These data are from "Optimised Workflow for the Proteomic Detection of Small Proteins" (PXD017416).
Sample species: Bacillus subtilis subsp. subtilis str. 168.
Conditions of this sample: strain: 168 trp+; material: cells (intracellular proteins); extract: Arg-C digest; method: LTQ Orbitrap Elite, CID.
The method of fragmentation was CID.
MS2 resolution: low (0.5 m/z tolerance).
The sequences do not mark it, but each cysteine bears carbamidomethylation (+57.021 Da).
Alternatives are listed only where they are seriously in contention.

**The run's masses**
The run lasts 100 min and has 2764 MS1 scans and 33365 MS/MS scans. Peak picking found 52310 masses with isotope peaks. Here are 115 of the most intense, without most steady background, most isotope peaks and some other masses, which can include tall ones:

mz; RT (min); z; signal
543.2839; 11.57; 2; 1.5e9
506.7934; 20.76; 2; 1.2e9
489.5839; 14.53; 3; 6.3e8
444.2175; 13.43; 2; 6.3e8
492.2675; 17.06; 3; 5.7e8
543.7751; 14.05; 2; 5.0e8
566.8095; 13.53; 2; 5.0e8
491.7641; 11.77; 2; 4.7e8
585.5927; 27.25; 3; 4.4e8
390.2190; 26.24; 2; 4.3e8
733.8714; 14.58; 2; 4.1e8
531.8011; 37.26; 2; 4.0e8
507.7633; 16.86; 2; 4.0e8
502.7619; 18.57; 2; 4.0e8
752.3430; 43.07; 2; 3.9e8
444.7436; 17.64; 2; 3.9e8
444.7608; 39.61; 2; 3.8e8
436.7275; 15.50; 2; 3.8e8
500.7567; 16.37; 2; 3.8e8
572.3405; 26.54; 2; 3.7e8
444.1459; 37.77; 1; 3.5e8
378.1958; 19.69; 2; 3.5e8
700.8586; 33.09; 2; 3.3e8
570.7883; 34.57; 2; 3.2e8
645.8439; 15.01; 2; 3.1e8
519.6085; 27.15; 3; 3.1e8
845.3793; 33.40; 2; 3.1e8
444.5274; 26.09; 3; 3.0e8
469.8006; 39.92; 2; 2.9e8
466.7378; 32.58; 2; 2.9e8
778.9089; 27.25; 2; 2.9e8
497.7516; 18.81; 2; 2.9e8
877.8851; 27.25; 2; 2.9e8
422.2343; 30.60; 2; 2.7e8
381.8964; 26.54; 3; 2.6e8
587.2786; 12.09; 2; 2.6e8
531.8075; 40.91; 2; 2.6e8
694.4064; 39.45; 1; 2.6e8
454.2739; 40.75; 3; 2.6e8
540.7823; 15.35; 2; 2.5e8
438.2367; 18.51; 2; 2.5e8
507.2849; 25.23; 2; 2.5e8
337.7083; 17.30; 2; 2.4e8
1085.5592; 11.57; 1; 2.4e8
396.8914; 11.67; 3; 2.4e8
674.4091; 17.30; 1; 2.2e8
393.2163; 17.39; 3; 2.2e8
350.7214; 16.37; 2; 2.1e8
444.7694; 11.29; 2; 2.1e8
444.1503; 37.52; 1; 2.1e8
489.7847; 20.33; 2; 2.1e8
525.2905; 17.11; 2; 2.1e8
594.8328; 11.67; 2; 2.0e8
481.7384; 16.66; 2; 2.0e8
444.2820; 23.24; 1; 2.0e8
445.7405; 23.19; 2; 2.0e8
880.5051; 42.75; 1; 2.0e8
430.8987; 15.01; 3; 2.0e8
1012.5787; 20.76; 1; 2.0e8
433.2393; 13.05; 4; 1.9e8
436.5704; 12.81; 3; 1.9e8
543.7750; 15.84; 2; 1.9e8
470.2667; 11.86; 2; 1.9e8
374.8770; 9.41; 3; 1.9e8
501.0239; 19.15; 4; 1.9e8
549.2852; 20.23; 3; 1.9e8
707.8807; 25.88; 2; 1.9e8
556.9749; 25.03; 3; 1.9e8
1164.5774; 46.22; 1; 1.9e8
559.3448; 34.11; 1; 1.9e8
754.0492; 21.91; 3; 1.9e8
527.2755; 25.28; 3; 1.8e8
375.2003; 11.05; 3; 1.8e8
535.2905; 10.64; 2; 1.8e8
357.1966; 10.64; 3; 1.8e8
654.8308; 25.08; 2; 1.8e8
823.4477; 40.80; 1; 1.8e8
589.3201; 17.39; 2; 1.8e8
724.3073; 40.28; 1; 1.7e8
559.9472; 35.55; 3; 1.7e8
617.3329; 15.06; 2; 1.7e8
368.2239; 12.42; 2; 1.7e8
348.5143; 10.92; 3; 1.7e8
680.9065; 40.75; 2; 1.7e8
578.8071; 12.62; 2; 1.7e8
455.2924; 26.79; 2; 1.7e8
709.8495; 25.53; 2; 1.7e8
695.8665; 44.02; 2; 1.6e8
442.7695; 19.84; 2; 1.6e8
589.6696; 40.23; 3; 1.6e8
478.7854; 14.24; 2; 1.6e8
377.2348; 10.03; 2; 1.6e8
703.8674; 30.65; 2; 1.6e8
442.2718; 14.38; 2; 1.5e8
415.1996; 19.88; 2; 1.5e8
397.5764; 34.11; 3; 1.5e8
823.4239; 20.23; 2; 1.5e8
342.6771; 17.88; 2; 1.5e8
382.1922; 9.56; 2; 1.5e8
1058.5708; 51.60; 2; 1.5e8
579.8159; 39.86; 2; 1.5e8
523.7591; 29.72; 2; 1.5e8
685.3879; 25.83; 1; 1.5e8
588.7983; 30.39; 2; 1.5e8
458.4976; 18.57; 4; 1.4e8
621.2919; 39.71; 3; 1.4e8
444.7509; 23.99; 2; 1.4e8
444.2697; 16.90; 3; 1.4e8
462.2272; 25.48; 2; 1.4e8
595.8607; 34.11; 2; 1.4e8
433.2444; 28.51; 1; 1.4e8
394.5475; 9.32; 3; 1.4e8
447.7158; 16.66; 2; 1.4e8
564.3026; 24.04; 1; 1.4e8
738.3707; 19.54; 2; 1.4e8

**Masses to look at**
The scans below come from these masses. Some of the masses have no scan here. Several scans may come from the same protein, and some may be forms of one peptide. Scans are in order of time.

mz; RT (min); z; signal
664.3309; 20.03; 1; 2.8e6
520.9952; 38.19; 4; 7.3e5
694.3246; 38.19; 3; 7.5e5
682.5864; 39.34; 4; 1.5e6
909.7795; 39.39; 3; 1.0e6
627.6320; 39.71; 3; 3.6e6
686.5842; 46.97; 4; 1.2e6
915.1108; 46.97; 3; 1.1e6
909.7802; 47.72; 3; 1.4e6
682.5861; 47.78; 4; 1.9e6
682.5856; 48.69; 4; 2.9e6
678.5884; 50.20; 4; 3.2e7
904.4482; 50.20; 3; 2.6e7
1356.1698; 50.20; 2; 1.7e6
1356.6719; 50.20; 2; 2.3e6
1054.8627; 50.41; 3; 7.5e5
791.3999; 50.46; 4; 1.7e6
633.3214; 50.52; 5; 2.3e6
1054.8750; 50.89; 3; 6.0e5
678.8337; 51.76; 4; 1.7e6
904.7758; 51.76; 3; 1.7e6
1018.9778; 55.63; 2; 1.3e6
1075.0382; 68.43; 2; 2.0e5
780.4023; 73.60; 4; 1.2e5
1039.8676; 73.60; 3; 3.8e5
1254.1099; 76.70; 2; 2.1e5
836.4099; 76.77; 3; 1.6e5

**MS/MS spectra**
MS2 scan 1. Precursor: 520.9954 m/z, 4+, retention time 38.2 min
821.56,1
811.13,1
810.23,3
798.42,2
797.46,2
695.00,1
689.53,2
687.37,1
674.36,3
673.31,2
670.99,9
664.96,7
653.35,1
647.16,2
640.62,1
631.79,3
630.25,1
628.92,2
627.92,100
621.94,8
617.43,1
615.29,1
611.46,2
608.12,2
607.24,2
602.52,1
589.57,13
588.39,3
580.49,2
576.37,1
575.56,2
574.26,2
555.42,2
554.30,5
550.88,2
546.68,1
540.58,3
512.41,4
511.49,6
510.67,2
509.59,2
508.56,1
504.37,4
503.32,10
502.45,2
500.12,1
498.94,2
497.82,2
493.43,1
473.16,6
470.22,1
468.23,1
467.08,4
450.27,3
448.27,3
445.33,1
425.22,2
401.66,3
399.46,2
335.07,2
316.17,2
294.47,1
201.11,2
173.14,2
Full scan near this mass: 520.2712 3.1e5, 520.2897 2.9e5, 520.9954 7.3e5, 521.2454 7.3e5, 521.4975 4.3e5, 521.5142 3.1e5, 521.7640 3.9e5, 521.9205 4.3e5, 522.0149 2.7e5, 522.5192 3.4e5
Peaks accounted for: 173.14 -> a2 | 201.11 -> b2 | 588.39 -> y4 | 589.57 -> y14(3+) | 621.94 -> y15-H2O(3+) | 627.92 -> y15(3+) | 670.99 -> y16(3+) | 810.23 -> y13(2+)
Likeliest peptide: AEDFSDEKIEDLTYLHR
Posterior probability: 99%
Close rivals: none found
Protein: UPF0435 protein YfkK (yfkK, O35019)

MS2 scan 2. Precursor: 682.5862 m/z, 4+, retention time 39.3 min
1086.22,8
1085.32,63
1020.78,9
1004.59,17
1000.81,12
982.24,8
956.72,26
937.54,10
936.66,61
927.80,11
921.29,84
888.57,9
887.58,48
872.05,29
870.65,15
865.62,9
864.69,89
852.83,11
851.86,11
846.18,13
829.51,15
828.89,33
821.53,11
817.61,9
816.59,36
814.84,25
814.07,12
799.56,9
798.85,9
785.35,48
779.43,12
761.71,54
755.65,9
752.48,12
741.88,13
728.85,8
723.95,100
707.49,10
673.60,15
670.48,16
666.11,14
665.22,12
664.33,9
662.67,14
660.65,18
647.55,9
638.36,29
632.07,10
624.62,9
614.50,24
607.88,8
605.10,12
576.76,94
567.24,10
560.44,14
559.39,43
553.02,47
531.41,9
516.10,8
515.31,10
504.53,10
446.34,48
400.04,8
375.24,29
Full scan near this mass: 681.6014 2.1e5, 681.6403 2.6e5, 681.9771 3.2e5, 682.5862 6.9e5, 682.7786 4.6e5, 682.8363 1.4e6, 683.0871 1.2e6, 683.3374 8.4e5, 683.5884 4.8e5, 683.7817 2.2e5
Peaks accounted for: 375.24 -> y3 | 446.34 -> y4 | 553.02 -> b14(3+) | 559.39 -> y5 | 560.44 -> y5 M+1 | 576.76 -> b15(3+) | 670.48 -> y6-H2O | 723.95 -> b19(3+) | 761.71 -> b20(3+) | 785.35 -> b21(3+) | 816.59 -> y7 | 817.61 -> y7 M+1 | 828.89 -> b14(2+) | 864.69 -> b15(2+) | 887.58 -> y8 | 888.57 -> y8 M+1 | 921.29 -> b16(2+) | 956.72 -> b17(2+) | 1020.78 -> b18(2+) | 1085.32 -> b19(2+)
Likeliest peptide: MVMKKESFSPSEM(+15.99)QAIAQELASLR
Posterior probability: 35%
Close rivals: M(+15.99)VMKKESFSPSEMQAIAQELASLR (30%); MVM(+15.99)KKESFSPSEMQAIAQELASLR (30%)
The fragments leave the site open.
Protein: UPF0435 protein YfkK (yfkK, O35019)

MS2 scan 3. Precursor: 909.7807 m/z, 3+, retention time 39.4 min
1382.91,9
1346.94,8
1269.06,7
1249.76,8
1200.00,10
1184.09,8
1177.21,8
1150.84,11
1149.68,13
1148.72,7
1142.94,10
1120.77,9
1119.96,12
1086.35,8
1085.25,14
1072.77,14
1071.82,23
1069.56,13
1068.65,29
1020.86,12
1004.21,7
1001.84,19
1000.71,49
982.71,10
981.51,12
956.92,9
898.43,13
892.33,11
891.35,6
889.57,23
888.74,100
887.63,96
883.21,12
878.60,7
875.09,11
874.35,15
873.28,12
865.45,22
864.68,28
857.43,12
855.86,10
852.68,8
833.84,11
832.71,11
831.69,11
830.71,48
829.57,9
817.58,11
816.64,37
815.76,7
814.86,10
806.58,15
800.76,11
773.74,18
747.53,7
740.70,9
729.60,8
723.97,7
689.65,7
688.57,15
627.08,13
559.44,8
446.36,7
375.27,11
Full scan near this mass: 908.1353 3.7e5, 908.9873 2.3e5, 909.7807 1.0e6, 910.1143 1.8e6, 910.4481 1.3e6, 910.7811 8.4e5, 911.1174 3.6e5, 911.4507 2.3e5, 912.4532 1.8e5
Peaks accounted for: 375.27 -> y3 | 446.36 -> y4 | 559.44 -> y5 | 627.08 -> b11(2+) | 688.57 -> y6 | 689.65 -> y6 M+1 | 723.97 -> b19(3+) | 747.53 -> b6 | 806.58 -> a7 | 816.64 -> y7 | 817.58 -> y7 M+1 | 830.71 -> y15(2+) | 864.68 -> b15(2+) | 874.35 -> y16(2+) | 887.63 -> y8 | 956.92 -> b17(2+) | 1000.71 -> y9 | 1001.84 -> y9 M+1 | 1020.86 -> b18(2+) | 1068.65 -> b9 | 1069.56 -> b9 M+1 | 1071.82 -> y10 | 1072.77 -> y10 M+1 | 1085.25 -> b19(2+) | 1119.96 -> y20(2+) | 1148.72 -> b10-NH3 | 1177.21 -> b21(2+) | 1346.94 -> y12
Likeliest peptide: MVMKKESFSPSEM(+15.99)QAIAQELASLR
Posterior probability: 98%
Close rivals: none found
Protein: UPF0435 protein YfkK (yfkK, O35019)

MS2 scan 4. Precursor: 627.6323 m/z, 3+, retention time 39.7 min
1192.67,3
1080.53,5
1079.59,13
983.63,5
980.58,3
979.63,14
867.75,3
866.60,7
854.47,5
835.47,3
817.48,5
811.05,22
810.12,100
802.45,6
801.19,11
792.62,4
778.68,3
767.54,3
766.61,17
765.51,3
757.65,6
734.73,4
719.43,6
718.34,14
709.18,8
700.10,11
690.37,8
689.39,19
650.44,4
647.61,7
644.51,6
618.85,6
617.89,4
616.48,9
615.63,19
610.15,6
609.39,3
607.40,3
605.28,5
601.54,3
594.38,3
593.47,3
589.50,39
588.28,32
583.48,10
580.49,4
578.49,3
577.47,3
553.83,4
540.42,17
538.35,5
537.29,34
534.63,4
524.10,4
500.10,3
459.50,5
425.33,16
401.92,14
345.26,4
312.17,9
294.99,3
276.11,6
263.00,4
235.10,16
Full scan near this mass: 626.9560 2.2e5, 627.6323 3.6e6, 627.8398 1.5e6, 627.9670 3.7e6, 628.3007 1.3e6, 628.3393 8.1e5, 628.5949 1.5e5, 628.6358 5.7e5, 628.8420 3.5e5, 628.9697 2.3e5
Compared with scan 1, this peptide measures about 200.08 Da lighter. The peaks in common include that scan's y4, y13(2+) and y14(3+).
Peaks accounted for: 235.10 -> a2 | 263.00 -> b2 | 312.17 -> y2 | 401.92 -> y6(2+) | 425.33 -> y3 | 459.50 -> y7(2+) | 540.42 -> b9(2+) or y13(3+) | 580.49 -> y9(2+) | 583.48 -> y14-H2O(3+) | 588.28 -> y4 | 589.50 -> y14(3+) | 594.38 -> b5 | 644.51 -> y10(2+) | 647.61 -> b11(2+) | 689.39 -> y5 | 690.37 -> y5 M+1 | 700.10 -> y11-H2O(2+) | 709.18 -> y11(2+) | 766.61 -> y12(2+) | 801.19 -> y13-H2O(2+) | 802.45 -> y6 | 810.12 -> y13(2+) | 835.47 -> b7 | 1079.59 -> b9 | 1080.53 -> b9 M+1 | 1192.67 -> b10
Likeliest peptide: DFSDEKIEDLTYLHR
Posterior probability: 99%
Close rivals: none found
Protein: UPF0435 protein YfkK (yfkK, O35019)

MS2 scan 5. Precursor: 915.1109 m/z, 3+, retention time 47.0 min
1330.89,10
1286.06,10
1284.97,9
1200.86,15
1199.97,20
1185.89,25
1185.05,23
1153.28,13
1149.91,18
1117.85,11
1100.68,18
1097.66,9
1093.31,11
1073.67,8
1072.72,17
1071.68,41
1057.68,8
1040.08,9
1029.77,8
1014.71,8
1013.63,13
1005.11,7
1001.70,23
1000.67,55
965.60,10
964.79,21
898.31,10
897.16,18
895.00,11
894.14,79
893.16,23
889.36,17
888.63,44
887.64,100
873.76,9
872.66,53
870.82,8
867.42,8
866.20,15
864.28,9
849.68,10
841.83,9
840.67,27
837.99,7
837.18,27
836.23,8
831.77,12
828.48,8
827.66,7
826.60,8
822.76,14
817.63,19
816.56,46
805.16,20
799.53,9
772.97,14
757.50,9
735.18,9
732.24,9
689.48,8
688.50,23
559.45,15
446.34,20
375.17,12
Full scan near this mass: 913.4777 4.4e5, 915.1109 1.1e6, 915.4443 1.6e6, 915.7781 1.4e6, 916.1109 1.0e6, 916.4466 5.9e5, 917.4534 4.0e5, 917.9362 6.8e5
Compared with scan 3, this peptide measures about 15.99 Da heavier. Recurring here: scan 3's y3, y4, y5, y6, y7, y8, y9 and y10. Shifted by that mass, divided by the ion's charge: that scan's b15(2+) to 872.66, b17(2+) to 964.79, b19(2+) to 1093.31, b21(2+) to 1185.05.
Peaks accounted for: 375.17 -> y3 | 446.34 -> y4 | 559.45 -> y5 | 688.50 -> y6 | 689.48 -> y6 M+1 | 772.97 -> b13(2+) | 799.53 -> y7-NH3 | 816.56 -> y7 | 817.63 -> y7 M+1 | 822.76 -> y15(2+) | 837.18 -> b14(2+) | 866.20 -> y16(2+) or y23(3+) | 872.66 -> b15(2+) | 887.64 -> y8 | 888.63 -> y8 M+1 | 964.79 -> b17(2+) | 1000.67 -> y9 | 1001.70 -> y9 M+1 | 1013.63 -> b8 | 1014.71 -> b8 M+1 | 1071.68 -> y10 | 1072.72 -> y10 M+1 | 1093.31 -> b19(2+) | 1100.68 -> b9 | 1149.91 -> b20(2+) | 1185.05 -> b21(2+) | 1330.89 -> y12
Likeliest peptide: M(+15.99)VM(+15.99)KKESFSPSEMQAIAQELASLR
Posterior probability: 85%
Close rivals: MVM(+15.99)KKESFSPSEM(+15.99)QAIAQELASLR (10%); M(+15.99)VMKKESFSPSEM(+15.99)QAIAQELASLR (5%)
The fragments leave the site open.
Protein: UPF0435 protein YfkK (yfkK, O35019)

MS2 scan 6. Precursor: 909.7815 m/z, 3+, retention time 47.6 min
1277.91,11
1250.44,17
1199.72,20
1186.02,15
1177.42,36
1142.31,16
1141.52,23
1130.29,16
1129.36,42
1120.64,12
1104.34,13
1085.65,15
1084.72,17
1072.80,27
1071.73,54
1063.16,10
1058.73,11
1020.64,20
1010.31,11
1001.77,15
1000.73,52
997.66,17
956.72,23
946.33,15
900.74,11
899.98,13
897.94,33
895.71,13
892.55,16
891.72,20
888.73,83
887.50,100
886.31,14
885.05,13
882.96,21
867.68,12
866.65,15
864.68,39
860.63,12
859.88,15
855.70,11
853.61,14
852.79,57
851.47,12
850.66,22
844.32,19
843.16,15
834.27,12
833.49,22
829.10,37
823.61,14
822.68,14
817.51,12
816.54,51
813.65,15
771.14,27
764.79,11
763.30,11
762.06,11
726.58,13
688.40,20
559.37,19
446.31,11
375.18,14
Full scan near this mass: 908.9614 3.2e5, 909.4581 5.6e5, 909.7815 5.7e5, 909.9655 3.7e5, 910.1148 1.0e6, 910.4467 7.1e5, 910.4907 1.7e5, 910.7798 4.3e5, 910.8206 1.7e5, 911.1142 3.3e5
The same precursor as scan 3, but 8 min later. A modification may sit on another residue here, which would move the fragments between the two sites. The peaks in common include scan 3's y3, y4, y5, y6, y7, y8, y9 and y10.
Peaks accounted for: 375.18 -> y3 | 446.31 -> y4 | 559.37 -> y5 | 688.40 -> y6 | 816.54 -> y7 | 817.51 -> y7 M+1 | 822.68 -> y15(2+) | 829.10 -> b14(2+) | 833.49 -> b7-NH3 or y22(3+) | 850.66 -> b7 | 851.47 -> b7 M+1 | 864.68 -> b15(2+) | 887.50 -> y8 | 956.72 -> b17(2+) | 997.66 -> b8 | 1000.73 -> y9 | 1001.77 -> y9 M+1 | 1020.64 -> b18(2+) | 1071.73 -> y10 | 1072.80 -> y10 M+1 | 1084.72 -> b9 | 1085.65 -> b9 M+1 | 1141.52 -> b20(2+) | 1177.42 -> b21(2+) | 1199.72 -> y11
Likeliest peptide: MVM(+15.99)KKESFSPSEMQAIAQELASLR
Posterior probability: 55%
Close rivals: M(+15.99)VMKKESFSPSEMQAIAQELASLR (40%); MVMKKESFSPSEM(+15.99)QAIAQELASLR (5%)
The fragments leave the site open.
Protein: UPF0435 protein YfkK (yfkK, O35019)

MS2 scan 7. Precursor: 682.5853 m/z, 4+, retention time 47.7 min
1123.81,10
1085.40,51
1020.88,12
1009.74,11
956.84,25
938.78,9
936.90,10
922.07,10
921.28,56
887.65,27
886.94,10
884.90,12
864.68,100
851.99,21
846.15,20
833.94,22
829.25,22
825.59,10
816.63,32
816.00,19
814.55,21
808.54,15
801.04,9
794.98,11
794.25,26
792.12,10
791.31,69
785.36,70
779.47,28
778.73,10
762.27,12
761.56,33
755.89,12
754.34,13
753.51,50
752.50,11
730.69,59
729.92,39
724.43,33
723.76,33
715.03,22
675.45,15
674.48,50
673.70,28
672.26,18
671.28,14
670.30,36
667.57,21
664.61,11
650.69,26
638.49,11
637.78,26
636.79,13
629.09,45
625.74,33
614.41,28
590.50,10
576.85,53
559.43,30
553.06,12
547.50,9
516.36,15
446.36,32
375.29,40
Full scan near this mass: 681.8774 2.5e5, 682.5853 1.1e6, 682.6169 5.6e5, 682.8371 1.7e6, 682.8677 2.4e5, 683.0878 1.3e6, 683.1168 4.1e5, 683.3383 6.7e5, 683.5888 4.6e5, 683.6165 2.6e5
The same neutral mass as scan 3, at another charge, but 8 min later. The peaks in common include scan 3's b18(2+), b19(2+), b19(3+), y3, y4, y5, y7 and y8.
Peaks accounted for: 375.29 -> y3 | 446.36 -> y4 | 559.43 -> y5 | 576.85 -> b15(3+) | 723.76 -> b19(3+) | 761.56 -> b20(3+) | 785.36 -> b21(3+) | 816.63 -> y7 | 829.25 -> b14(2+) | 864.68 -> b15(2+) | 887.65 -> y8 | 921.28 -> b16(2+) | 956.84 -> b17(2+) | 1020.88 -> b18(2+) | 1085.40 -> b19(2+)
Likeliest peptide: MVMKKESFSPSEM(+15.99)QAIAQELASLR
Posterior probability: 60%
Close rivals: MVM(+15.99)KKESFSPSEMQAIAQELASLR (20%); M(+15.99)VMKKESFSPSEMQAIAQELASLR (20%)
The fragments leave the site open.
Protein: UPF0435 protein YfkK (yfkK, O35019)

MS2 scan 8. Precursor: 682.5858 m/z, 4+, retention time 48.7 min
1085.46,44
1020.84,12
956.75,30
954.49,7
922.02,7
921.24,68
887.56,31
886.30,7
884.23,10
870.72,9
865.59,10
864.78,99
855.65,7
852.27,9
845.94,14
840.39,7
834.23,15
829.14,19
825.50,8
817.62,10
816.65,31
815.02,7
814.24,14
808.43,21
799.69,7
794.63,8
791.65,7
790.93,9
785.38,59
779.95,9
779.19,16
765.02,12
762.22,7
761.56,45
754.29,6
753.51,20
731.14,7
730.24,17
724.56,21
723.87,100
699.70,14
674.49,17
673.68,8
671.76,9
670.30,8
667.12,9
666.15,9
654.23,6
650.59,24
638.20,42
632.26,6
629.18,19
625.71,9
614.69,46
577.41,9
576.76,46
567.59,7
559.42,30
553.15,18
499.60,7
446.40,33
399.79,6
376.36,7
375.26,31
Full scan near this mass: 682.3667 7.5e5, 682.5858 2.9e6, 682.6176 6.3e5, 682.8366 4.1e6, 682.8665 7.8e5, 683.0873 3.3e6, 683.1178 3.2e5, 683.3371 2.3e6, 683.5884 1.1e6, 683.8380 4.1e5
Peaks accounted for: 375.26 -> y3 | 376.36 -> y3 M+1 | 446.40 -> y4 | 559.42 -> y5 | 576.76 -> b15(3+) | 614.69 -> b16(3+) | 638.20 -> b17(3+) | 666.15 -> y12(2+) | 699.70 -> b12(2+) | 723.87 -> b19(3+) | 761.56 -> b20(3+) | 765.02 -> b13(2+) or y14-H2O(2+) | 785.38 -> b21(3+) | 816.65 -> y7 | 817.62 -> y7 M+1 | 829.14 -> b14(2+) | 864.78 -> b15(2+) | 887.56 -> y8 | 921.24 -> b16(2+) | 956.75 -> b17(2+) | 1020.84 -> b18(2+) | 1085.46 -> b19(2+)
Likeliest peptide: MVM(+15.99)KKESFSPSEMQAIAQELASLR
Posterior probability: 50%
Close rivals: M(+15.99)VMKKESFSPSEMQAIAQELASLR (35%); MVMKKESFSPSEM(+15.99)QAIAQELASLR (15%)
The fragments leave the site open.
Protein: UPF0435 protein YfkK (yfkK, O35019)

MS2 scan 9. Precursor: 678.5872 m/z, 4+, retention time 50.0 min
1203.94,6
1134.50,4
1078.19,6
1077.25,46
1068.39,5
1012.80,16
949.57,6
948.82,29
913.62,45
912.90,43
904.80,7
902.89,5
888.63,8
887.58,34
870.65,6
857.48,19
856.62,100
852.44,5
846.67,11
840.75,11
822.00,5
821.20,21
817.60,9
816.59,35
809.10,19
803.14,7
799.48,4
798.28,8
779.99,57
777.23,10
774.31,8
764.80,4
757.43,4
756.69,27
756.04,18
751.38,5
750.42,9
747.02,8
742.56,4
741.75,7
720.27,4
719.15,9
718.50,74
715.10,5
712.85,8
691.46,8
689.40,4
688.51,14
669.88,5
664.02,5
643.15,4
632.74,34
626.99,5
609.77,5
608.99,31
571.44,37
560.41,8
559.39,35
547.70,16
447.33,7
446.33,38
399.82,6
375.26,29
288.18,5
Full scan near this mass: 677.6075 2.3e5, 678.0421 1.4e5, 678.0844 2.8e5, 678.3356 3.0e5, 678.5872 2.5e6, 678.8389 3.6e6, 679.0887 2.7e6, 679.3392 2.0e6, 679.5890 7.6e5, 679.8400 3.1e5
Compared with scan 3, this peptide measures about 16.00 Da lighter. The peaks in common include that scan's y3, y4, y5, y6, y7 and y8. Shifted by that mass, divided by the ion's charge: that scan's b15(2+) to 856.62, b17(2+) to 948.82, b18(2+) to 1012.80, b19(2+) to 1077.25, b19(3+) to 718.50.
Peaks accounted for: 288.18 -> y2 | 375.26 -> y3 | 446.33 -> y4 | 447.33 -> y4 M+1 | 547.70 -> b14(3+) | 559.39 -> y5 | 560.41 -> y5 M+1 | 571.44 -> b15(3+) | 608.99 -> b16(3+) | 632.74 -> b17(3+) | 688.51 -> y6 | 689.40 -> y6 M+1 | 691.46 -> b12(2+) | 718.50 -> b19(3+) | 779.99 -> b21(3+) | 809.10 -> b22(3+) | 816.59 -> y7 | 817.60 -> y7 M+1 | 821.20 -> b14(2+) | 846.67 -> b23(3+) | 856.62 -> b15(2+) | 887.58 -> y8 | 888.63 -> y8 M+1 | 912.90 -> b16(2+) | 948.82 -> b17(2+) | 1012.80 -> b18(2+) | 1077.25 -> b19(2+)
Likeliest peptide: MVMKKESFSPSEMQAIAQELASLR
Posterior probability: 99%
Close rivals: none found
Protein: UPF0435 protein YfkK (yfkK, O35019)

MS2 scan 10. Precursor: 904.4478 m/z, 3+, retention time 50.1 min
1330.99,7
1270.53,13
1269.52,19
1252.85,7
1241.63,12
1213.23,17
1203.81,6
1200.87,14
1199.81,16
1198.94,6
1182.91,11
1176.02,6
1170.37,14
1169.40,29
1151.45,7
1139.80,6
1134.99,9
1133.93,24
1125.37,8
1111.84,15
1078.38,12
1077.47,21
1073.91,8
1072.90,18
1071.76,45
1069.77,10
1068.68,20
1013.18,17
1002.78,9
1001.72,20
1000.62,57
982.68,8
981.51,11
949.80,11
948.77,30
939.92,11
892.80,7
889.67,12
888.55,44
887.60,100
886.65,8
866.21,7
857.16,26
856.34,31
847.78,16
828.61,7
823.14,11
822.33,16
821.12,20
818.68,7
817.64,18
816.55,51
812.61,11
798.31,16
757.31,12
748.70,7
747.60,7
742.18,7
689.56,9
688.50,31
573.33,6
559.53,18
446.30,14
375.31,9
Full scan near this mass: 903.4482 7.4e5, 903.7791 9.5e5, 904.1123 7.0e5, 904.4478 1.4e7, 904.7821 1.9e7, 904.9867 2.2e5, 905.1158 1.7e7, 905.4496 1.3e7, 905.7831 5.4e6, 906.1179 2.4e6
Same neutral mass as scan 9, at another charge and at about the same time. Shared peaks include that scan's b17(2+), b19(2+), y3, y4, y5, y6, y7 and y8.
Peaks accounted for: 375.31 -> y3 | 446.30 -> y4 | 559.53 -> y5 | 688.50 -> y6 | 689.56 -> y6 M+1 | 747.60 -> b6 | 757.31 -> b13(2+) | 816.55 -> y7 | 817.64 -> y7 M+1 | 821.12 -> b14(2+) | 856.34 -> b15(2+) | 866.21 -> y16(2+) | 887.60 -> y8 | 888.55 -> y8 M+1 | 948.77 -> b17(2+) | 981.51 -> b8 | 1000.62 -> y9 | 1001.72 -> y9 M+1 | 1068.68 -> b9 | 1069.77 -> b9 M+1 | 1071.76 -> y10 | 1072.90 -> y10 M+1 | 1077.47 -> b19(2+) | 1111.84 -> y20(2+) | 1133.93 -> b20(2+) | 1169.40 -> b21(2+) | 1176.02 -> y21(2+) | 1199.81 -> y11 | 1200.87 -> y11 M+1 | 1203.81 -> b22-H2O(2+) | 1252.85 -> b11 | 1269.52 -> b23(2+) | 1330.99 -> y12
Likeliest peptide: MVMKKESFSPSEMQAIAQELASLR
Posterior probability: 99%
Close rivals: none found
Protein: UPF0435 protein YfkK (yfkK, O35019)

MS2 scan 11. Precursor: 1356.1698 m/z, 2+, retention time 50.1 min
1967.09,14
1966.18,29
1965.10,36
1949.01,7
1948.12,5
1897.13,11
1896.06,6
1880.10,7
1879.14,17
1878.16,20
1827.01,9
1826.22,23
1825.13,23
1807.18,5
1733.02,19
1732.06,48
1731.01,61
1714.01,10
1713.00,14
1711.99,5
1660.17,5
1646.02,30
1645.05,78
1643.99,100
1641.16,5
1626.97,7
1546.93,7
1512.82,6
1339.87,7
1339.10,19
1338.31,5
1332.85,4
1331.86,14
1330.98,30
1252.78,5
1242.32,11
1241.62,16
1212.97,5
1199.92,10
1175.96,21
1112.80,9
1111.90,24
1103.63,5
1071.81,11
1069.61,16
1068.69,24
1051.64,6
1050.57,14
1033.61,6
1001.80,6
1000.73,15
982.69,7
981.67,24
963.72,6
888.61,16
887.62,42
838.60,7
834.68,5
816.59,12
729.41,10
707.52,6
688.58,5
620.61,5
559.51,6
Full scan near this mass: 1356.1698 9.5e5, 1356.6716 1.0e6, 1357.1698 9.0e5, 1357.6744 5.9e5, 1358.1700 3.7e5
The same neutral mass as scan 10, in a different charge state and at about the same time. Shared peaks include that scan's y6, y8, y9, y10, y11, y12, y20(2+) and y21(2+).
Peaks accounted for: 559.51 -> y5 | 688.58 -> y6 | 729.41 -> b6-H2O | 816.59 -> y7 or b7-H2O | 834.68 -> b7 | 887.62 -> y8 | 888.61 -> y8 M+1 | 963.72 -> b8-H2O | 981.67 -> b8 | 1000.73 -> y9 | 1001.80 -> y9 M+1 | 1050.57 -> b9-H2O | 1068.69 -> b9 | 1069.61 -> b9 M+1 | 1071.81 -> y10 | 1111.90 -> y20(2+) | 1175.96 -> y21(2+) | 1199.92 -> y11 | 1241.62 -> y22(2+) | 1252.78 -> b11 | 1330.98 -> y12 | 1331.86 -> y12 M+1 | 1512.82 -> b13 | 1546.93 -> y14 | 1626.97 -> y15-NH3 | 1643.99 -> y15 | 1645.05 -> y15 M+1 | 1711.99 -> b15 | 1713.00 -> y16-H2O | 1731.01 -> y16 | 1732.06 -> y16 M+1 | 1825.13 -> b16 | 1826.22 -> b16 M+1 | 1878.16 -> y17 | 1879.14 -> y17 M+1 | 1896.06 -> b17 | 1948.12 -> y18-NH3 | 1949.01 -> y18-NH3 M+1 | 1965.10 -> y18 | 1966.18 -> y18 M+1
Likeliest peptide: MVMKKESFSPSEMQAIAQELASLR
Posterior probability: 99%
Close rivals: none found
Protein: UPF0435 protein YfkK (yfkK, O35019)

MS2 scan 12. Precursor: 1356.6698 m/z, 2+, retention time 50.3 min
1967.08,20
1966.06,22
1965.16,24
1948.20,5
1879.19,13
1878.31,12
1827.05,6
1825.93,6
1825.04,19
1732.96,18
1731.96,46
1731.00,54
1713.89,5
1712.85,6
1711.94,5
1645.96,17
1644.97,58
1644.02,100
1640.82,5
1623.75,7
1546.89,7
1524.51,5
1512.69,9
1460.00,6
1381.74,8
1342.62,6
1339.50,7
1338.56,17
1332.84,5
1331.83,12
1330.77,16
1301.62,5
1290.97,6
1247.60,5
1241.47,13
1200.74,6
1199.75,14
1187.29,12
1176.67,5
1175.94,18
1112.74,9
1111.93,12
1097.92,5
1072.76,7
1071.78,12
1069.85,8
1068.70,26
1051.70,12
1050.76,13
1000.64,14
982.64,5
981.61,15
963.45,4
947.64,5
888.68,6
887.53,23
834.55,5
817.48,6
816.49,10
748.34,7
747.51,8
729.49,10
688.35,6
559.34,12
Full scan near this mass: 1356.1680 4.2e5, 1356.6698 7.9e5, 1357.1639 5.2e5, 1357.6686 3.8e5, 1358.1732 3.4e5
Peaks accounted for: 559.34 -> y5 | 729.49 -> b6-H2O | 747.51 -> b6 | 816.49 -> b7-H2O or y7 | 834.55 -> b7 | 887.53 -> y8 | 888.68 -> y8 M+1 | 981.61 -> b8 | 1000.64 -> y9 | 1050.76 -> b9-H2O | 1068.70 -> b9 | 1069.85 -> b9 M+1 | 1071.78 -> y10 | 1072.76 -> y10 M+1 | 1111.93 -> y20(2+) | 1175.94 -> y21(2+) | 1199.75 -> y11 | 1200.74 -> y11 M+1 | 1241.47 -> y22(2+) | 1290.97 -> y23(2+) | 1330.77 -> y12 | 1331.83 -> y12 M+1 | 1381.74 -> b12 | 1460.00 -> y13 | 1512.69 -> b13 | 1546.89 -> y14 | 1623.75 -> b14-NH3 | 1640.82 -> b14 | 1644.02 -> y15 | 1644.97 -> y15 M+1 | 1711.94 -> b15 | 1731.00 -> y16 | 1731.96 -> y16 M+1 | 1825.04 -> b16 | 1825.93 -> b16 M+1 | 1948.20 -> y18-NH3 | 1965.16 -> y18 | 1966.06 -> y18 M+1
Likeliest peptide: MVMKKESFSPSEMQAIAQELASLR at M+1
Posterior probability: 98%
Close rivals: none found
Protein: UPF0435 protein YfkK (yfkK, O35019)

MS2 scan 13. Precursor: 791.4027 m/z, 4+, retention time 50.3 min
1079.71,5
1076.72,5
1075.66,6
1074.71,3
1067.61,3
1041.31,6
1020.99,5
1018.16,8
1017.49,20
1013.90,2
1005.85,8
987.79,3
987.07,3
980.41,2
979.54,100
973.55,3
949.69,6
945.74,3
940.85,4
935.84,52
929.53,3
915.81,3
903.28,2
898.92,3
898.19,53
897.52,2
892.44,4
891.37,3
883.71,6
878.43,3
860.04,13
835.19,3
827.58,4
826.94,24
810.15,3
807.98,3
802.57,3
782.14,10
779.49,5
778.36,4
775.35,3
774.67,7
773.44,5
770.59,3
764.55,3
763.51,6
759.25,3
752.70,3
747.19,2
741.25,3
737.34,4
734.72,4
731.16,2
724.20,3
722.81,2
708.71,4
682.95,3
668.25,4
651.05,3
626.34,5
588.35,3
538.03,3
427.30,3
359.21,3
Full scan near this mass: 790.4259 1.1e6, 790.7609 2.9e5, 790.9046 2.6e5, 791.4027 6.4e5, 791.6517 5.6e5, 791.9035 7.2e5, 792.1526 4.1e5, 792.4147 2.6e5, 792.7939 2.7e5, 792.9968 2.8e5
Peaks accounted for: 359.21 -> b3 | 588.35 -> y4 | 782.14 -> b21-H2O(3+) or b21-NH3(3+) | 802.57 -> y6 | 826.94 -> y21(3+) | 860.04 -> y22(3+) | 898.19 -> y23(3+) | 935.84 -> y24(3+) | 979.54 -> y25(3+) | 1017.49 -> y26(3+)
Likeliest peptide: LNMLNVGVIKAEDFSDEKIEDLTYLHR
Posterior probability: 99%
Close rivals: none found
Protein: UPF0435 protein YfkK (yfkK, O35019)

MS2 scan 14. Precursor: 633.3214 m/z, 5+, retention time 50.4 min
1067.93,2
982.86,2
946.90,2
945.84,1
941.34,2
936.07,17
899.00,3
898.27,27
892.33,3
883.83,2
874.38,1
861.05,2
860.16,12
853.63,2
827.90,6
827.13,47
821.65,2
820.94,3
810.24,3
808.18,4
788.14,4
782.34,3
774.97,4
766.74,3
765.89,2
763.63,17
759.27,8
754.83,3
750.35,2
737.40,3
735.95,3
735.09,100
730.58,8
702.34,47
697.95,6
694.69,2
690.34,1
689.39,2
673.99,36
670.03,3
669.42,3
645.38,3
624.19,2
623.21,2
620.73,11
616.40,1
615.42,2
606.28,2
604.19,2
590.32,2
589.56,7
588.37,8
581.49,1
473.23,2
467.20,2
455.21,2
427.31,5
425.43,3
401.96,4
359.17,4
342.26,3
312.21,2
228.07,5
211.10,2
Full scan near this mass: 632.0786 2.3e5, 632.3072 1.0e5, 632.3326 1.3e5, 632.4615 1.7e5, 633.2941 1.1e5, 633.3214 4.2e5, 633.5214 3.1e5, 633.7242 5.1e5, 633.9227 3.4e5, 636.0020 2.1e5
The same neutral mass as scan 13, at another charge and at about the same time. The peaks in common include that scan's b3, y4, y21(3+), y22(3+) and y23(3+).
Peaks accounted for: 228.07 -> b2 | 359.17 -> b3 | 425.43 -> y3 | 455.21 -> b4-NH3 | 588.37 -> y4 | 689.39 -> y5 | 827.13 -> y21(3+) | 860.16 -> y22(3+) | 898.27 -> y23(3+)
Likeliest peptide: LNMLNVGVIKAEDFSDEKIEDLTYLHR
Posterior probability: 99%
Close rivals: none found
Protein: UPF0435 protein YfkK (yfkK, O35019)

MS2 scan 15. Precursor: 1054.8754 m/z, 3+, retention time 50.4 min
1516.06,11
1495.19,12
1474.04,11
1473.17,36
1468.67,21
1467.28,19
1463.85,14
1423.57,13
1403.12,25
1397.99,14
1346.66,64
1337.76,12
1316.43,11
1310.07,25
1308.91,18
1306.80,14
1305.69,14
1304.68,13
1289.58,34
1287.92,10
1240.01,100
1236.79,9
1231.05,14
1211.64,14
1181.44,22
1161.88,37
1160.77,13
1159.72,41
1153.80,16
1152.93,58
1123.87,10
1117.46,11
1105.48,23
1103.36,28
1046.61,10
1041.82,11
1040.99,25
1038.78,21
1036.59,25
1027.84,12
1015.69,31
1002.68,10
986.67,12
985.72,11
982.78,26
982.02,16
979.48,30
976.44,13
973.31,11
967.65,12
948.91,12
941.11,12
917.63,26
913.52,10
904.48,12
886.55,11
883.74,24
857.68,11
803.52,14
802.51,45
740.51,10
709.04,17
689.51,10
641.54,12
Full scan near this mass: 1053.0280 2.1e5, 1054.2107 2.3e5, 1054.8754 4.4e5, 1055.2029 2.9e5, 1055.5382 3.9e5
Relative to scan 4, the neutral mass is about 1281.73 Da heavier. Shared peaks include that scan's y5, y6 and y11(2+).
Peaks accounted for: 689.51 -> y5 | 709.04 -> y11(2+) | 802.51 -> y6 | 803.52 -> y6 M+1 | 883.74 -> y14(2+) | 917.63 -> y7 | 941.11 -> y15(2+) | 979.48 -> y25(3+) | 1002.68 -> b18(2+) | 1040.99 -> y17(2+) | 1046.61 -> y8 | 1105.48 -> y18(2+) | 1123.87 -> b20(2+) | 1159.72 -> y9 | 1160.77 -> y9 M+1 | 1161.88 -> y19(2+) | 1181.44 -> b21(2+) | 1240.01 -> y21(2+) | 1287.92 -> y10 | 1289.58 -> y22(2+) | 1346.66 -> y23(2+) | 1397.99 -> b13 | 1403.12 -> y24(2+) | 1468.67 -> y25(2+) | 1495.19 -> b26(2+)
Likeliest peptide: LNMLNVGVIKAEDFSDEKIEDLTYLHR
Posterior probability: 99%
Close rivals: none found
Protein: UPF0435 protein YfkK (yfkK, O35019)

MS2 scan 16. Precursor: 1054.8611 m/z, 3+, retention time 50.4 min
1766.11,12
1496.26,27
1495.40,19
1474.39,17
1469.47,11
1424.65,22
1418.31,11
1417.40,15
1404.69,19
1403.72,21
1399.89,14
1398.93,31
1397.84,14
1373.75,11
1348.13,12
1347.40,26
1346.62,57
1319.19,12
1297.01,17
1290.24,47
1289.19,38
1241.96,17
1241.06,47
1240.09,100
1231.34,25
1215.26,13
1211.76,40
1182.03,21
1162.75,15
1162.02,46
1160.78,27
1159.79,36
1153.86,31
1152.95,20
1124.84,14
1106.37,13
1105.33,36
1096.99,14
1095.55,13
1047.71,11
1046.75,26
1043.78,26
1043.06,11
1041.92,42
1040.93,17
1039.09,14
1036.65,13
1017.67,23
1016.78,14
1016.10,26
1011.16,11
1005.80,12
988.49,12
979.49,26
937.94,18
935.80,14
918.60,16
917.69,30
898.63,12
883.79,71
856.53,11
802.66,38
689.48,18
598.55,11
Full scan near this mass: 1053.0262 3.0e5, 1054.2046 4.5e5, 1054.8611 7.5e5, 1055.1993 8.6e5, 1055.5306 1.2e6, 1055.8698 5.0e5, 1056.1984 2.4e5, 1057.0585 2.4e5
Same neutral mass as scan 13, at another charge and at about the same time. Recurring here: scan 13's y6, y24(3+), y25(3+) and y26(3+).
Peaks accounted for: 689.48 -> y5 | 802.66 -> y6 | 883.79 -> y14(2+) | 917.69 -> y7 | 918.60 -> y7 M+1 | 935.80 -> y24(3+) | 979.49 -> y25(3+) | 1005.80 -> y16(2+) | 1017.67 -> y26(3+) | 1046.75 -> y8 | 1047.71 -> y8 M+1 | 1105.33 -> y18(2+) | 1153.86 -> b11 | 1159.79 -> y9 | 1160.78 -> y9 M+1 | 1162.02 -> y19(2+) | 1240.09 -> y21(2+) | 1289.19 -> y22(2+) | 1346.62 -> y23(2+) | 1397.84 -> b13 | 1398.93 -> y11-H2O | 1417.40 -> b25-H2O(2+) | 1766.11 -> y14
Likeliest peptide: LNMLNVGVIKAEDFSDEKIEDLTYLHR
Posterior probability: 99%
Close rivals: none found
Protein: UPF0435 protein YfkK (yfkK, O35019)

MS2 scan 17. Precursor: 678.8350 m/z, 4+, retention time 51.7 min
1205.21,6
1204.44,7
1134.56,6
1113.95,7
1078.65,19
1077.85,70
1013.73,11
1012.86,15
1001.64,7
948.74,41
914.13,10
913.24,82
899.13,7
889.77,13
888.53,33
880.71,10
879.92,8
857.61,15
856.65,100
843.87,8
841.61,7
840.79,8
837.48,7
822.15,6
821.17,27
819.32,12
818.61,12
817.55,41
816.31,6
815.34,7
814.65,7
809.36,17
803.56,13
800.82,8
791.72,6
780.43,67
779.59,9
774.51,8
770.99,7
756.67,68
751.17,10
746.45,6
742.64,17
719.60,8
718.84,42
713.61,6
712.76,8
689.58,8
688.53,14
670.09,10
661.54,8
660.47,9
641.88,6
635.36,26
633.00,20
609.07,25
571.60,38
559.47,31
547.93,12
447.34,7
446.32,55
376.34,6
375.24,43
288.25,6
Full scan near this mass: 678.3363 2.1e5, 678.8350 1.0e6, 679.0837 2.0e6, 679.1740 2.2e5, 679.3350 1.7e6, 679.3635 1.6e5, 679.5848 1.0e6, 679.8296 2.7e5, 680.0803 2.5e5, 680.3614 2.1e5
Against scan 10, this peptide measures about 0.99 Da heavier. The peaks in common include that scan's b14(2+), b15(2+), b17(2+), b19(2+), y3, y4, y5 and y6.
Peaks accounted for: 288.25 -> y2 | 375.24 -> y3 | 376.34 -> y3 M+1 | 446.32 -> y4 | 447.34 -> y4 M+1 | 547.93 -> b14(3+) | 559.47 -> y5 | 571.60 -> b15(3+) | 609.07 -> b16(3+) | 633.00 -> b17(3+) | 688.53 -> y6 | 689.58 -> y6 M+1 | 718.84 -> b19(3+) | 756.67 -> b20(3+) or b13(2+) | 774.51 -> y14(2+) | 780.43 -> b21(3+) | 809.36 -> b22(3+) | 817.55 -> y7 | 818.61 -> y7 M+1 | 821.17 -> b14(2+) | 856.65 -> b15(2+) | 888.53 -> y8 | 913.24 -> b16(2+) | 948.74 -> b17(2+) | 1001.64 -> y9 | 1012.86 -> b18(2+) | 1077.85 -> b19(2+)
Likeliest peptide: MVMKKESFSPSEMQAIAQ(+0.98)ELASLR
Posterior probability: 85%
Close rivals: none found
Protein: UPF0435 protein YfkK (yfkK, O35019)

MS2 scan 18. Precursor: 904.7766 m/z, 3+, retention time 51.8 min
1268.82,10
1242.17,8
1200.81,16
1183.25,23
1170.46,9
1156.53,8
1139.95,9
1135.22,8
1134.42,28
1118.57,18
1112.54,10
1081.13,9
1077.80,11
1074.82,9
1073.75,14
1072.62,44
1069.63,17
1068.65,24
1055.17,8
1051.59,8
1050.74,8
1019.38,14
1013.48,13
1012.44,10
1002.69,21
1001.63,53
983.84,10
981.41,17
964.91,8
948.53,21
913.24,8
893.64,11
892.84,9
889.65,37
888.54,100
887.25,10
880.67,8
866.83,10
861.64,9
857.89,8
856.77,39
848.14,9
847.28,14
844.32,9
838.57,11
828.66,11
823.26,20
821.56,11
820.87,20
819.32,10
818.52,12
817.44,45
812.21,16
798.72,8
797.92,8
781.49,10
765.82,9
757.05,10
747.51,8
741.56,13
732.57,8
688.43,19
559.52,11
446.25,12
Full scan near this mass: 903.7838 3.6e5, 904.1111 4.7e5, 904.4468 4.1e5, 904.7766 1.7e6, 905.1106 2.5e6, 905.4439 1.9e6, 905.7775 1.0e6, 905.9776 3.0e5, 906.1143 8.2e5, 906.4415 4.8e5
The same neutral mass as scan 17, in a different charge state and at about the same time. Recurring here: scan 17's b17(2+), b19(2+), y4, y5, y6, y7, y8 and y9.
Peaks accounted for: 446.25 -> y4 | 559.52 -> y5 | 688.43 -> y6 | 747.51 -> b6 | 757.05 -> b13(2+) | 817.44 -> y7 | 818.52 -> y7 M+1 | 820.87 -> b14(2+) | 823.26 -> y15(2+) | 856.77 -> b15(2+) | 888.54 -> y8 | 889.65 -> y8 M+1 | 913.24 -> b16(2+) | 948.53 -> b17(2+) | 983.84 -> y18(2+) | 1001.63 -> y9 | 1002.69 -> y9 M+1 | 1050.74 -> b9-H2O | 1068.65 -> b9 or b19-H2O(2+) | 1072.62 -> y10 | 1073.75 -> y10 M+1 | 1077.80 -> b19(2+) | 1134.42 -> b20(2+) | 1200.81 -> y11
Likeliest peptide: MVMKKESFSPSEMQAIAQ(+0.98)ELASLR
Posterior probability: 98%
Close rivals: none found
Protein: UPF0435 protein YfkK (yfkK, O35019)

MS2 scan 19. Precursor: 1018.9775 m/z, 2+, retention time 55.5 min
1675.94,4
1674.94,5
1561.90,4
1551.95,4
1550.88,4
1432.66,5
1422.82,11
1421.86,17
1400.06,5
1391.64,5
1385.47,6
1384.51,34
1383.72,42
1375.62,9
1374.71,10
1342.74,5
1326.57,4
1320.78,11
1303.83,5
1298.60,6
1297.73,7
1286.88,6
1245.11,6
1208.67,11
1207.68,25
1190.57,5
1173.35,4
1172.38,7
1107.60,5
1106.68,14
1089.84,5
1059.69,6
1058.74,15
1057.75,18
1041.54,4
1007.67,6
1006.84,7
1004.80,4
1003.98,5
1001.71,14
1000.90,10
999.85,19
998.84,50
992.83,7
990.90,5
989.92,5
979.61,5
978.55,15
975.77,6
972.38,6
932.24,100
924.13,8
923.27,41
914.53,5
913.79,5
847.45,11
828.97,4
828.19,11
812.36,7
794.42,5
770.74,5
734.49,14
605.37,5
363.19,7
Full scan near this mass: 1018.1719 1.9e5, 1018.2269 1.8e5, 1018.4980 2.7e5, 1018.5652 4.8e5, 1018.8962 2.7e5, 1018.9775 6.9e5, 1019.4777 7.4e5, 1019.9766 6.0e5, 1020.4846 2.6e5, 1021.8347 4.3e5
Peaks accounted for: 363.19 -> y3 | 605.37 -> y5 | 734.49 -> y6 | 812.36 -> b8-H2O | 847.45 -> y7 | 914.53 -> b9-NH3 | 923.27 -> y16-H2O(2+) | 932.24 -> y16(2+) | 975.77 -> y17(2+) | 978.55 -> y8 | 979.61 -> y8 M+1 | 1041.54 -> b10-H2O | 1106.68 -> y9 | 1107.60 -> y9 M+1 | 1207.68 -> y10 | 1208.67 -> y10 M+1 | 1320.78 -> y11 | 1421.86 -> y12 | 1422.82 -> y12 M+1 | 1432.66 -> b13 | 1550.88 -> y13 | 1551.95 -> y13 M+1 | 1561.90 -> b14 | 1674.94 -> b15 | 1675.94 -> b15 M+1
Likeliest peptide: SSPNTETLTQMIEEISQ(+0.98)K
Posterior probability: 95%
Close rivals: none found
Protein: UPF0435 protein YfkK (yfkK, O35019)

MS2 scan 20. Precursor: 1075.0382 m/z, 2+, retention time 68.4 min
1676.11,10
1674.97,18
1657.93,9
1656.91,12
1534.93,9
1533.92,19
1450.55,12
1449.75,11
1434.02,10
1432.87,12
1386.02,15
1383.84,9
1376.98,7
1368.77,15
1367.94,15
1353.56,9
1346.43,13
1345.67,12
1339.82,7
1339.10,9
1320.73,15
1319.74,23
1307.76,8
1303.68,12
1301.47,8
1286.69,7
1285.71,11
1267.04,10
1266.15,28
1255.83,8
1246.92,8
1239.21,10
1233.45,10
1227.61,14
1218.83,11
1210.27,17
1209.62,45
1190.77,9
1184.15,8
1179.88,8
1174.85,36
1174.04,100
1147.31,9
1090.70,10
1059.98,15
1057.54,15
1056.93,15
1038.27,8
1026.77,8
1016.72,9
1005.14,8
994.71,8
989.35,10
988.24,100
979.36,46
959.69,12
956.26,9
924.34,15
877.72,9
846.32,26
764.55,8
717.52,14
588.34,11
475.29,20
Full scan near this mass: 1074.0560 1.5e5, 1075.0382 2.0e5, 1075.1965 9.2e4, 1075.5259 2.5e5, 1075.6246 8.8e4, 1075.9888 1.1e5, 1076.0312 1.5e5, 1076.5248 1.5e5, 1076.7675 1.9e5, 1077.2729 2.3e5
Relative to scan 19, the neutral mass is about 112.12 Da heavier. The peaks in common include scan 19's b15. Moved by the same mass: that scan's y3 to 475.29 (y4 here), y6 to 846.32 (y7 here), y7 to 959.69 (y8 here), y8 to 1090.70 (y9 here), y9 to 1218.83 (y10 here).
Peaks accounted for: 475.29 -> y4 | 588.34 -> y5 or a6 | 717.52 -> y6 or b7 | 846.32 -> y7 | 959.69 -> y8 | 979.36 -> y17-H2O(2+) | 988.24 -> y17(2+) | 1090.70 -> y9 | 1190.77 -> b11 | 1218.83 -> y10 | 1285.71 -> b12-H2O | 1303.68 -> b12 | 1319.74 -> y11 | 1320.73 -> y11 M+1 | 1432.87 -> y12 or b13 | 1533.92 -> y13 | 1534.93 -> y13 M+1 | 1656.91 -> b15-H2O | 1657.93 -> b15-H2O M+1 | 1674.97 -> b15 | 1676.11 -> b15 M+1
Likeliest peptide: SSPNTETLTQMIEEISQKL
Posterior probability: 99%
Close rivals: none found
Protein: UPF0435 protein YfkK (yfkK, O35019)

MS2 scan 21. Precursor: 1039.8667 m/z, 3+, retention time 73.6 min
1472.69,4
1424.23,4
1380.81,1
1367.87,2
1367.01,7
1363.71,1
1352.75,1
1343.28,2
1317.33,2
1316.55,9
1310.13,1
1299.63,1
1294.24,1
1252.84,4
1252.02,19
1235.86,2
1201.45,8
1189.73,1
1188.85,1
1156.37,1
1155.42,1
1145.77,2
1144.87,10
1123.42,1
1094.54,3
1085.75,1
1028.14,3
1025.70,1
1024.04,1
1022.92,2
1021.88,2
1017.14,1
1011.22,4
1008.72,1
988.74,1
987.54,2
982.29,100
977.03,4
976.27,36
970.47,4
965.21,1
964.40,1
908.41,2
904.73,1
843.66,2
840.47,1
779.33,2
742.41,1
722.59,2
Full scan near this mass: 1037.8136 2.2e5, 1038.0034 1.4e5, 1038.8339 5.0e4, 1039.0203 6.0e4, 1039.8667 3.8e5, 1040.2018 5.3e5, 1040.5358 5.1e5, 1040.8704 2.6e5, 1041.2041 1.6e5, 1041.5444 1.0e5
Peaks accounted for: 722.59 -> y13(2+) | 970.47 -> y9-NH3 | 976.27 -> y26-H2O(3+) or y26-NH3(3+) | 982.29 -> y26(3+) | 1011.22 -> y27(3+) | 1094.54 -> y19(2+) | 1144.87 -> y20(2+) | 1201.45 -> y21(2+) | 1252.02 -> y22(2+) | 1316.55 -> y23(2+) | 1367.01 -> y24(2+) | 1424.23 -> y25(2+) | 1472.69 -> y26(2+)
Likeliest peptide: SSPNTETLTQMIEEISQKLNMLNVGVIK
Posterior probability: 99%
Close rivals: none found
Protein: UPF0435 protein YfkK (yfkK, O35019)

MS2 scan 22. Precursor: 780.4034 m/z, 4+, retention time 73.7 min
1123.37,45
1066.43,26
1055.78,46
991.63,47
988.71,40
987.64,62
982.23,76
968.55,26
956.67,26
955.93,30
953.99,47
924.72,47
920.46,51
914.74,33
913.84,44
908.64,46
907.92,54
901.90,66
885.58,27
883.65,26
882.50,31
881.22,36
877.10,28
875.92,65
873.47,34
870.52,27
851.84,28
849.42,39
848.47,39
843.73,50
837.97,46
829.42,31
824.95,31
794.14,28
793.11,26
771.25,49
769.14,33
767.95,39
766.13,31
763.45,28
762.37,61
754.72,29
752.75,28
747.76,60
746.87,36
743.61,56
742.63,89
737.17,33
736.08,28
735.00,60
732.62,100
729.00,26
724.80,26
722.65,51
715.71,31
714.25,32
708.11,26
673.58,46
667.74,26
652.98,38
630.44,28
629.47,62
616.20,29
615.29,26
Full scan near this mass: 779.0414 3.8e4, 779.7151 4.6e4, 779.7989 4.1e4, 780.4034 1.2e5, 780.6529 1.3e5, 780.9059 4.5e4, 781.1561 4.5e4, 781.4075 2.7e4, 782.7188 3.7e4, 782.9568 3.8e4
Peaks accounted for: 616.20 -> b6 | 629.47 -> y6 | 630.44 -> y6 M+1 | 742.63 -> y7 | 743.61 -> y7 M+1 | 837.97 -> b15(2+) | 843.73 -> y15(2+) | 873.47 -> y8 | 987.64 -> y9 | 988.71 -> y9 M+1 | 1066.43 -> b19(2+) | 1123.37 -> b20(2+)
Likeliest peptide: SSPNTETLTQMIEEISQKLNMLNVGVIK at M+1
Posterior probability: 30%
Close rivals: SSPNTETLTQMIEEISQKLN(+0.98)MLNVGVIK (25%); SSPN(+0.98)TETLTQMIEEISQKLNMLNVGVIK (10%); SSPNTETLTQ(+0.98)MIEEISQKLNMLNVGVIK (5%)
The extra dalton could be deamidation or an isotope peak.
Protein: UPF0435 protein YfkK (yfkK, O35019), if the peptide is right

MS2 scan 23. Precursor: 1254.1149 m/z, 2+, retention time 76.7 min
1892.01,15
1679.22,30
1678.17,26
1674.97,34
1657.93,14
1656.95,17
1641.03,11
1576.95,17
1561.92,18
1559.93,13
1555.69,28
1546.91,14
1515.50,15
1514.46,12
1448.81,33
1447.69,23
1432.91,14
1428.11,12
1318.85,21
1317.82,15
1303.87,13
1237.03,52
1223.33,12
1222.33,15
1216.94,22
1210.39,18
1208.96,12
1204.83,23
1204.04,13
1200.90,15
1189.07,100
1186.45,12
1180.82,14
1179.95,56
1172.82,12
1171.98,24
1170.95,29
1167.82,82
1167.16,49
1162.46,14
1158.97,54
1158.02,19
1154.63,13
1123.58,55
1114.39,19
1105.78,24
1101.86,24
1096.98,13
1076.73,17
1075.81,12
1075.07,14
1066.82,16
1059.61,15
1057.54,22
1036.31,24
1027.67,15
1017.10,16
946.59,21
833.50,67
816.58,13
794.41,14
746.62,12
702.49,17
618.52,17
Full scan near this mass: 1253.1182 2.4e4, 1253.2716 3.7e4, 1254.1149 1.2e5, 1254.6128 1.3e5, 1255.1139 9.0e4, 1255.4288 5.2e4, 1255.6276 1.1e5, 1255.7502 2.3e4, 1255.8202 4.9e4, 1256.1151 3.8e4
Relative to scan 20, the neutral mass is about 358.15 Da heavier. Recurring here: that scan's b12 and b15. Moved by the same mass: that scan's y4 to 833.50 (y7 here), y7 to 1204.83 (y10 here), y8 to 1317.82 (y11 here), y9 to 1448.81 (y12 here), y10 to 1576.95 (y13 here).
Peaks accounted for: 618.52 -> y5 | 746.62 -> y6 | 816.58 -> y7-NH3 | 833.50 -> y7 | 946.59 -> y8 | 1059.61 -> b10 | 1075.81 -> y9 | 1167.16 -> y20(2+) | 1189.07 -> b21(2+) | 1204.83 -> y10 | 1303.87 -> b12 | 1317.82 -> y11 | 1432.91 -> b13 | 1448.81 -> y12 | 1559.93 -> y13-NH3 | 1561.92 -> b14 | 1576.95 -> y13 | 1656.95 -> b15-H2O | 1657.93 -> b15-H2O M+1 | 1674.97 -> b15 | 1678.17 -> y14 | 1679.22 -> y14 M+1 | 1892.01 -> y16
Likeliest peptide: SSPNTETLTQMIEEISQKLNML
Posterior probability: 99%
Close rivals: none found
Protein: UPF0435 protein YfkK (yfkK, O35019)

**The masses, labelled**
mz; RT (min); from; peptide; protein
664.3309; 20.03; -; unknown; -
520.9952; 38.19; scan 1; AEDFSDEKIEDLTYLHR; yfkK
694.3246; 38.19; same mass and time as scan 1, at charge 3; AEDFSDEKIEDLTYLHR; yfkK
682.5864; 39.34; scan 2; MVMKKESFSPSEM(+15.99)QAIAQELASLR (site uncertain); yfkK
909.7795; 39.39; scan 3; MVMKKESFSPSEM(+15.99)QAIAQELASLR; yfkK
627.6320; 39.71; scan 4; DFSDEKIEDLTYLHR; yfkK
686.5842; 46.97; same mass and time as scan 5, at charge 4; M(+15.99)VM(+15.99)KKESFSPSEMQAIAQELASLR (site uncertain); yfkK
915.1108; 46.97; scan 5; M(+15.99)VM(+15.99)KKESFSPSEMQAIAQELASLR (site uncertain); yfkK
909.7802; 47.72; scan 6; MVM(+15.99)KKESFSPSEMQAIAQELASLR (site uncertain); yfkK
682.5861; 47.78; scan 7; MVMKKESFSPSEM(+15.99)QAIAQELASLR (site uncertain); yfkK
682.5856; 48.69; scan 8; MVM(+15.99)KKESFSPSEMQAIAQELASLR (site uncertain); yfkK
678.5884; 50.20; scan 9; MVMKKESFSPSEMQAIAQELASLR; yfkK
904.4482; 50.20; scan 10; MVMKKESFSPSEMQAIAQELASLR; yfkK
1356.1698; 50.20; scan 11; MVMKKESFSPSEMQAIAQELASLR; yfkK
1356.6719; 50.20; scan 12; MVMKKESFSPSEMQAIAQELASLR at M+1; yfkK
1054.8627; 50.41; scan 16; LNMLNVGVIKAEDFSDEKIEDLTYLHR; yfkK
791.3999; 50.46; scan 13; LNMLNVGVIKAEDFSDEKIEDLTYLHR; yfkK
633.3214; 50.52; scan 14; LNMLNVGVIKAEDFSDEKIEDLTYLHR; yfkK
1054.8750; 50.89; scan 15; LNMLNVGVIKAEDFSDEKIEDLTYLHR; yfkK
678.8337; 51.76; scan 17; MVMKKESFSPSEMQAIAQ(+0.98)ELASLR; yfkK
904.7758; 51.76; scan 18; MVMKKESFSPSEMQAIAQ(+0.98)ELASLR; yfkK
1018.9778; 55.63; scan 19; SSPNTETLTQMIEEISQ(+0.98)K; yfkK
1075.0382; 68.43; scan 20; SSPNTETLTQMIEEISQKL; yfkK
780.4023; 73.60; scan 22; SSPNTETLTQMIEEISQKLNMLNVGVIK at M+1 (only a guess); yfkK, if the peptide is right
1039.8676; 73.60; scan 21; SSPNTETLTQMIEEISQKLNMLNVGVIK; yfkK
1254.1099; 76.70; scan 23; SSPNTETLTQMIEEISQKLNML; yfkK
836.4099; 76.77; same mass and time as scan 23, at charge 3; SSPNTETLTQMIEEISQKLNML; yfkK

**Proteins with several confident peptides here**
- Scans 1, 2, 3, 4, 5, 6, 7, 8, 9, 10, 11, 12, 13, 14, 15, 16, 17, 18, 19, 20, 21 and 23: 8 peptides of UPF0435 protein YfkK (yfkK, O35019). These scans cover residues 2-70 of its 71 residues. Scan 22 may belong here too.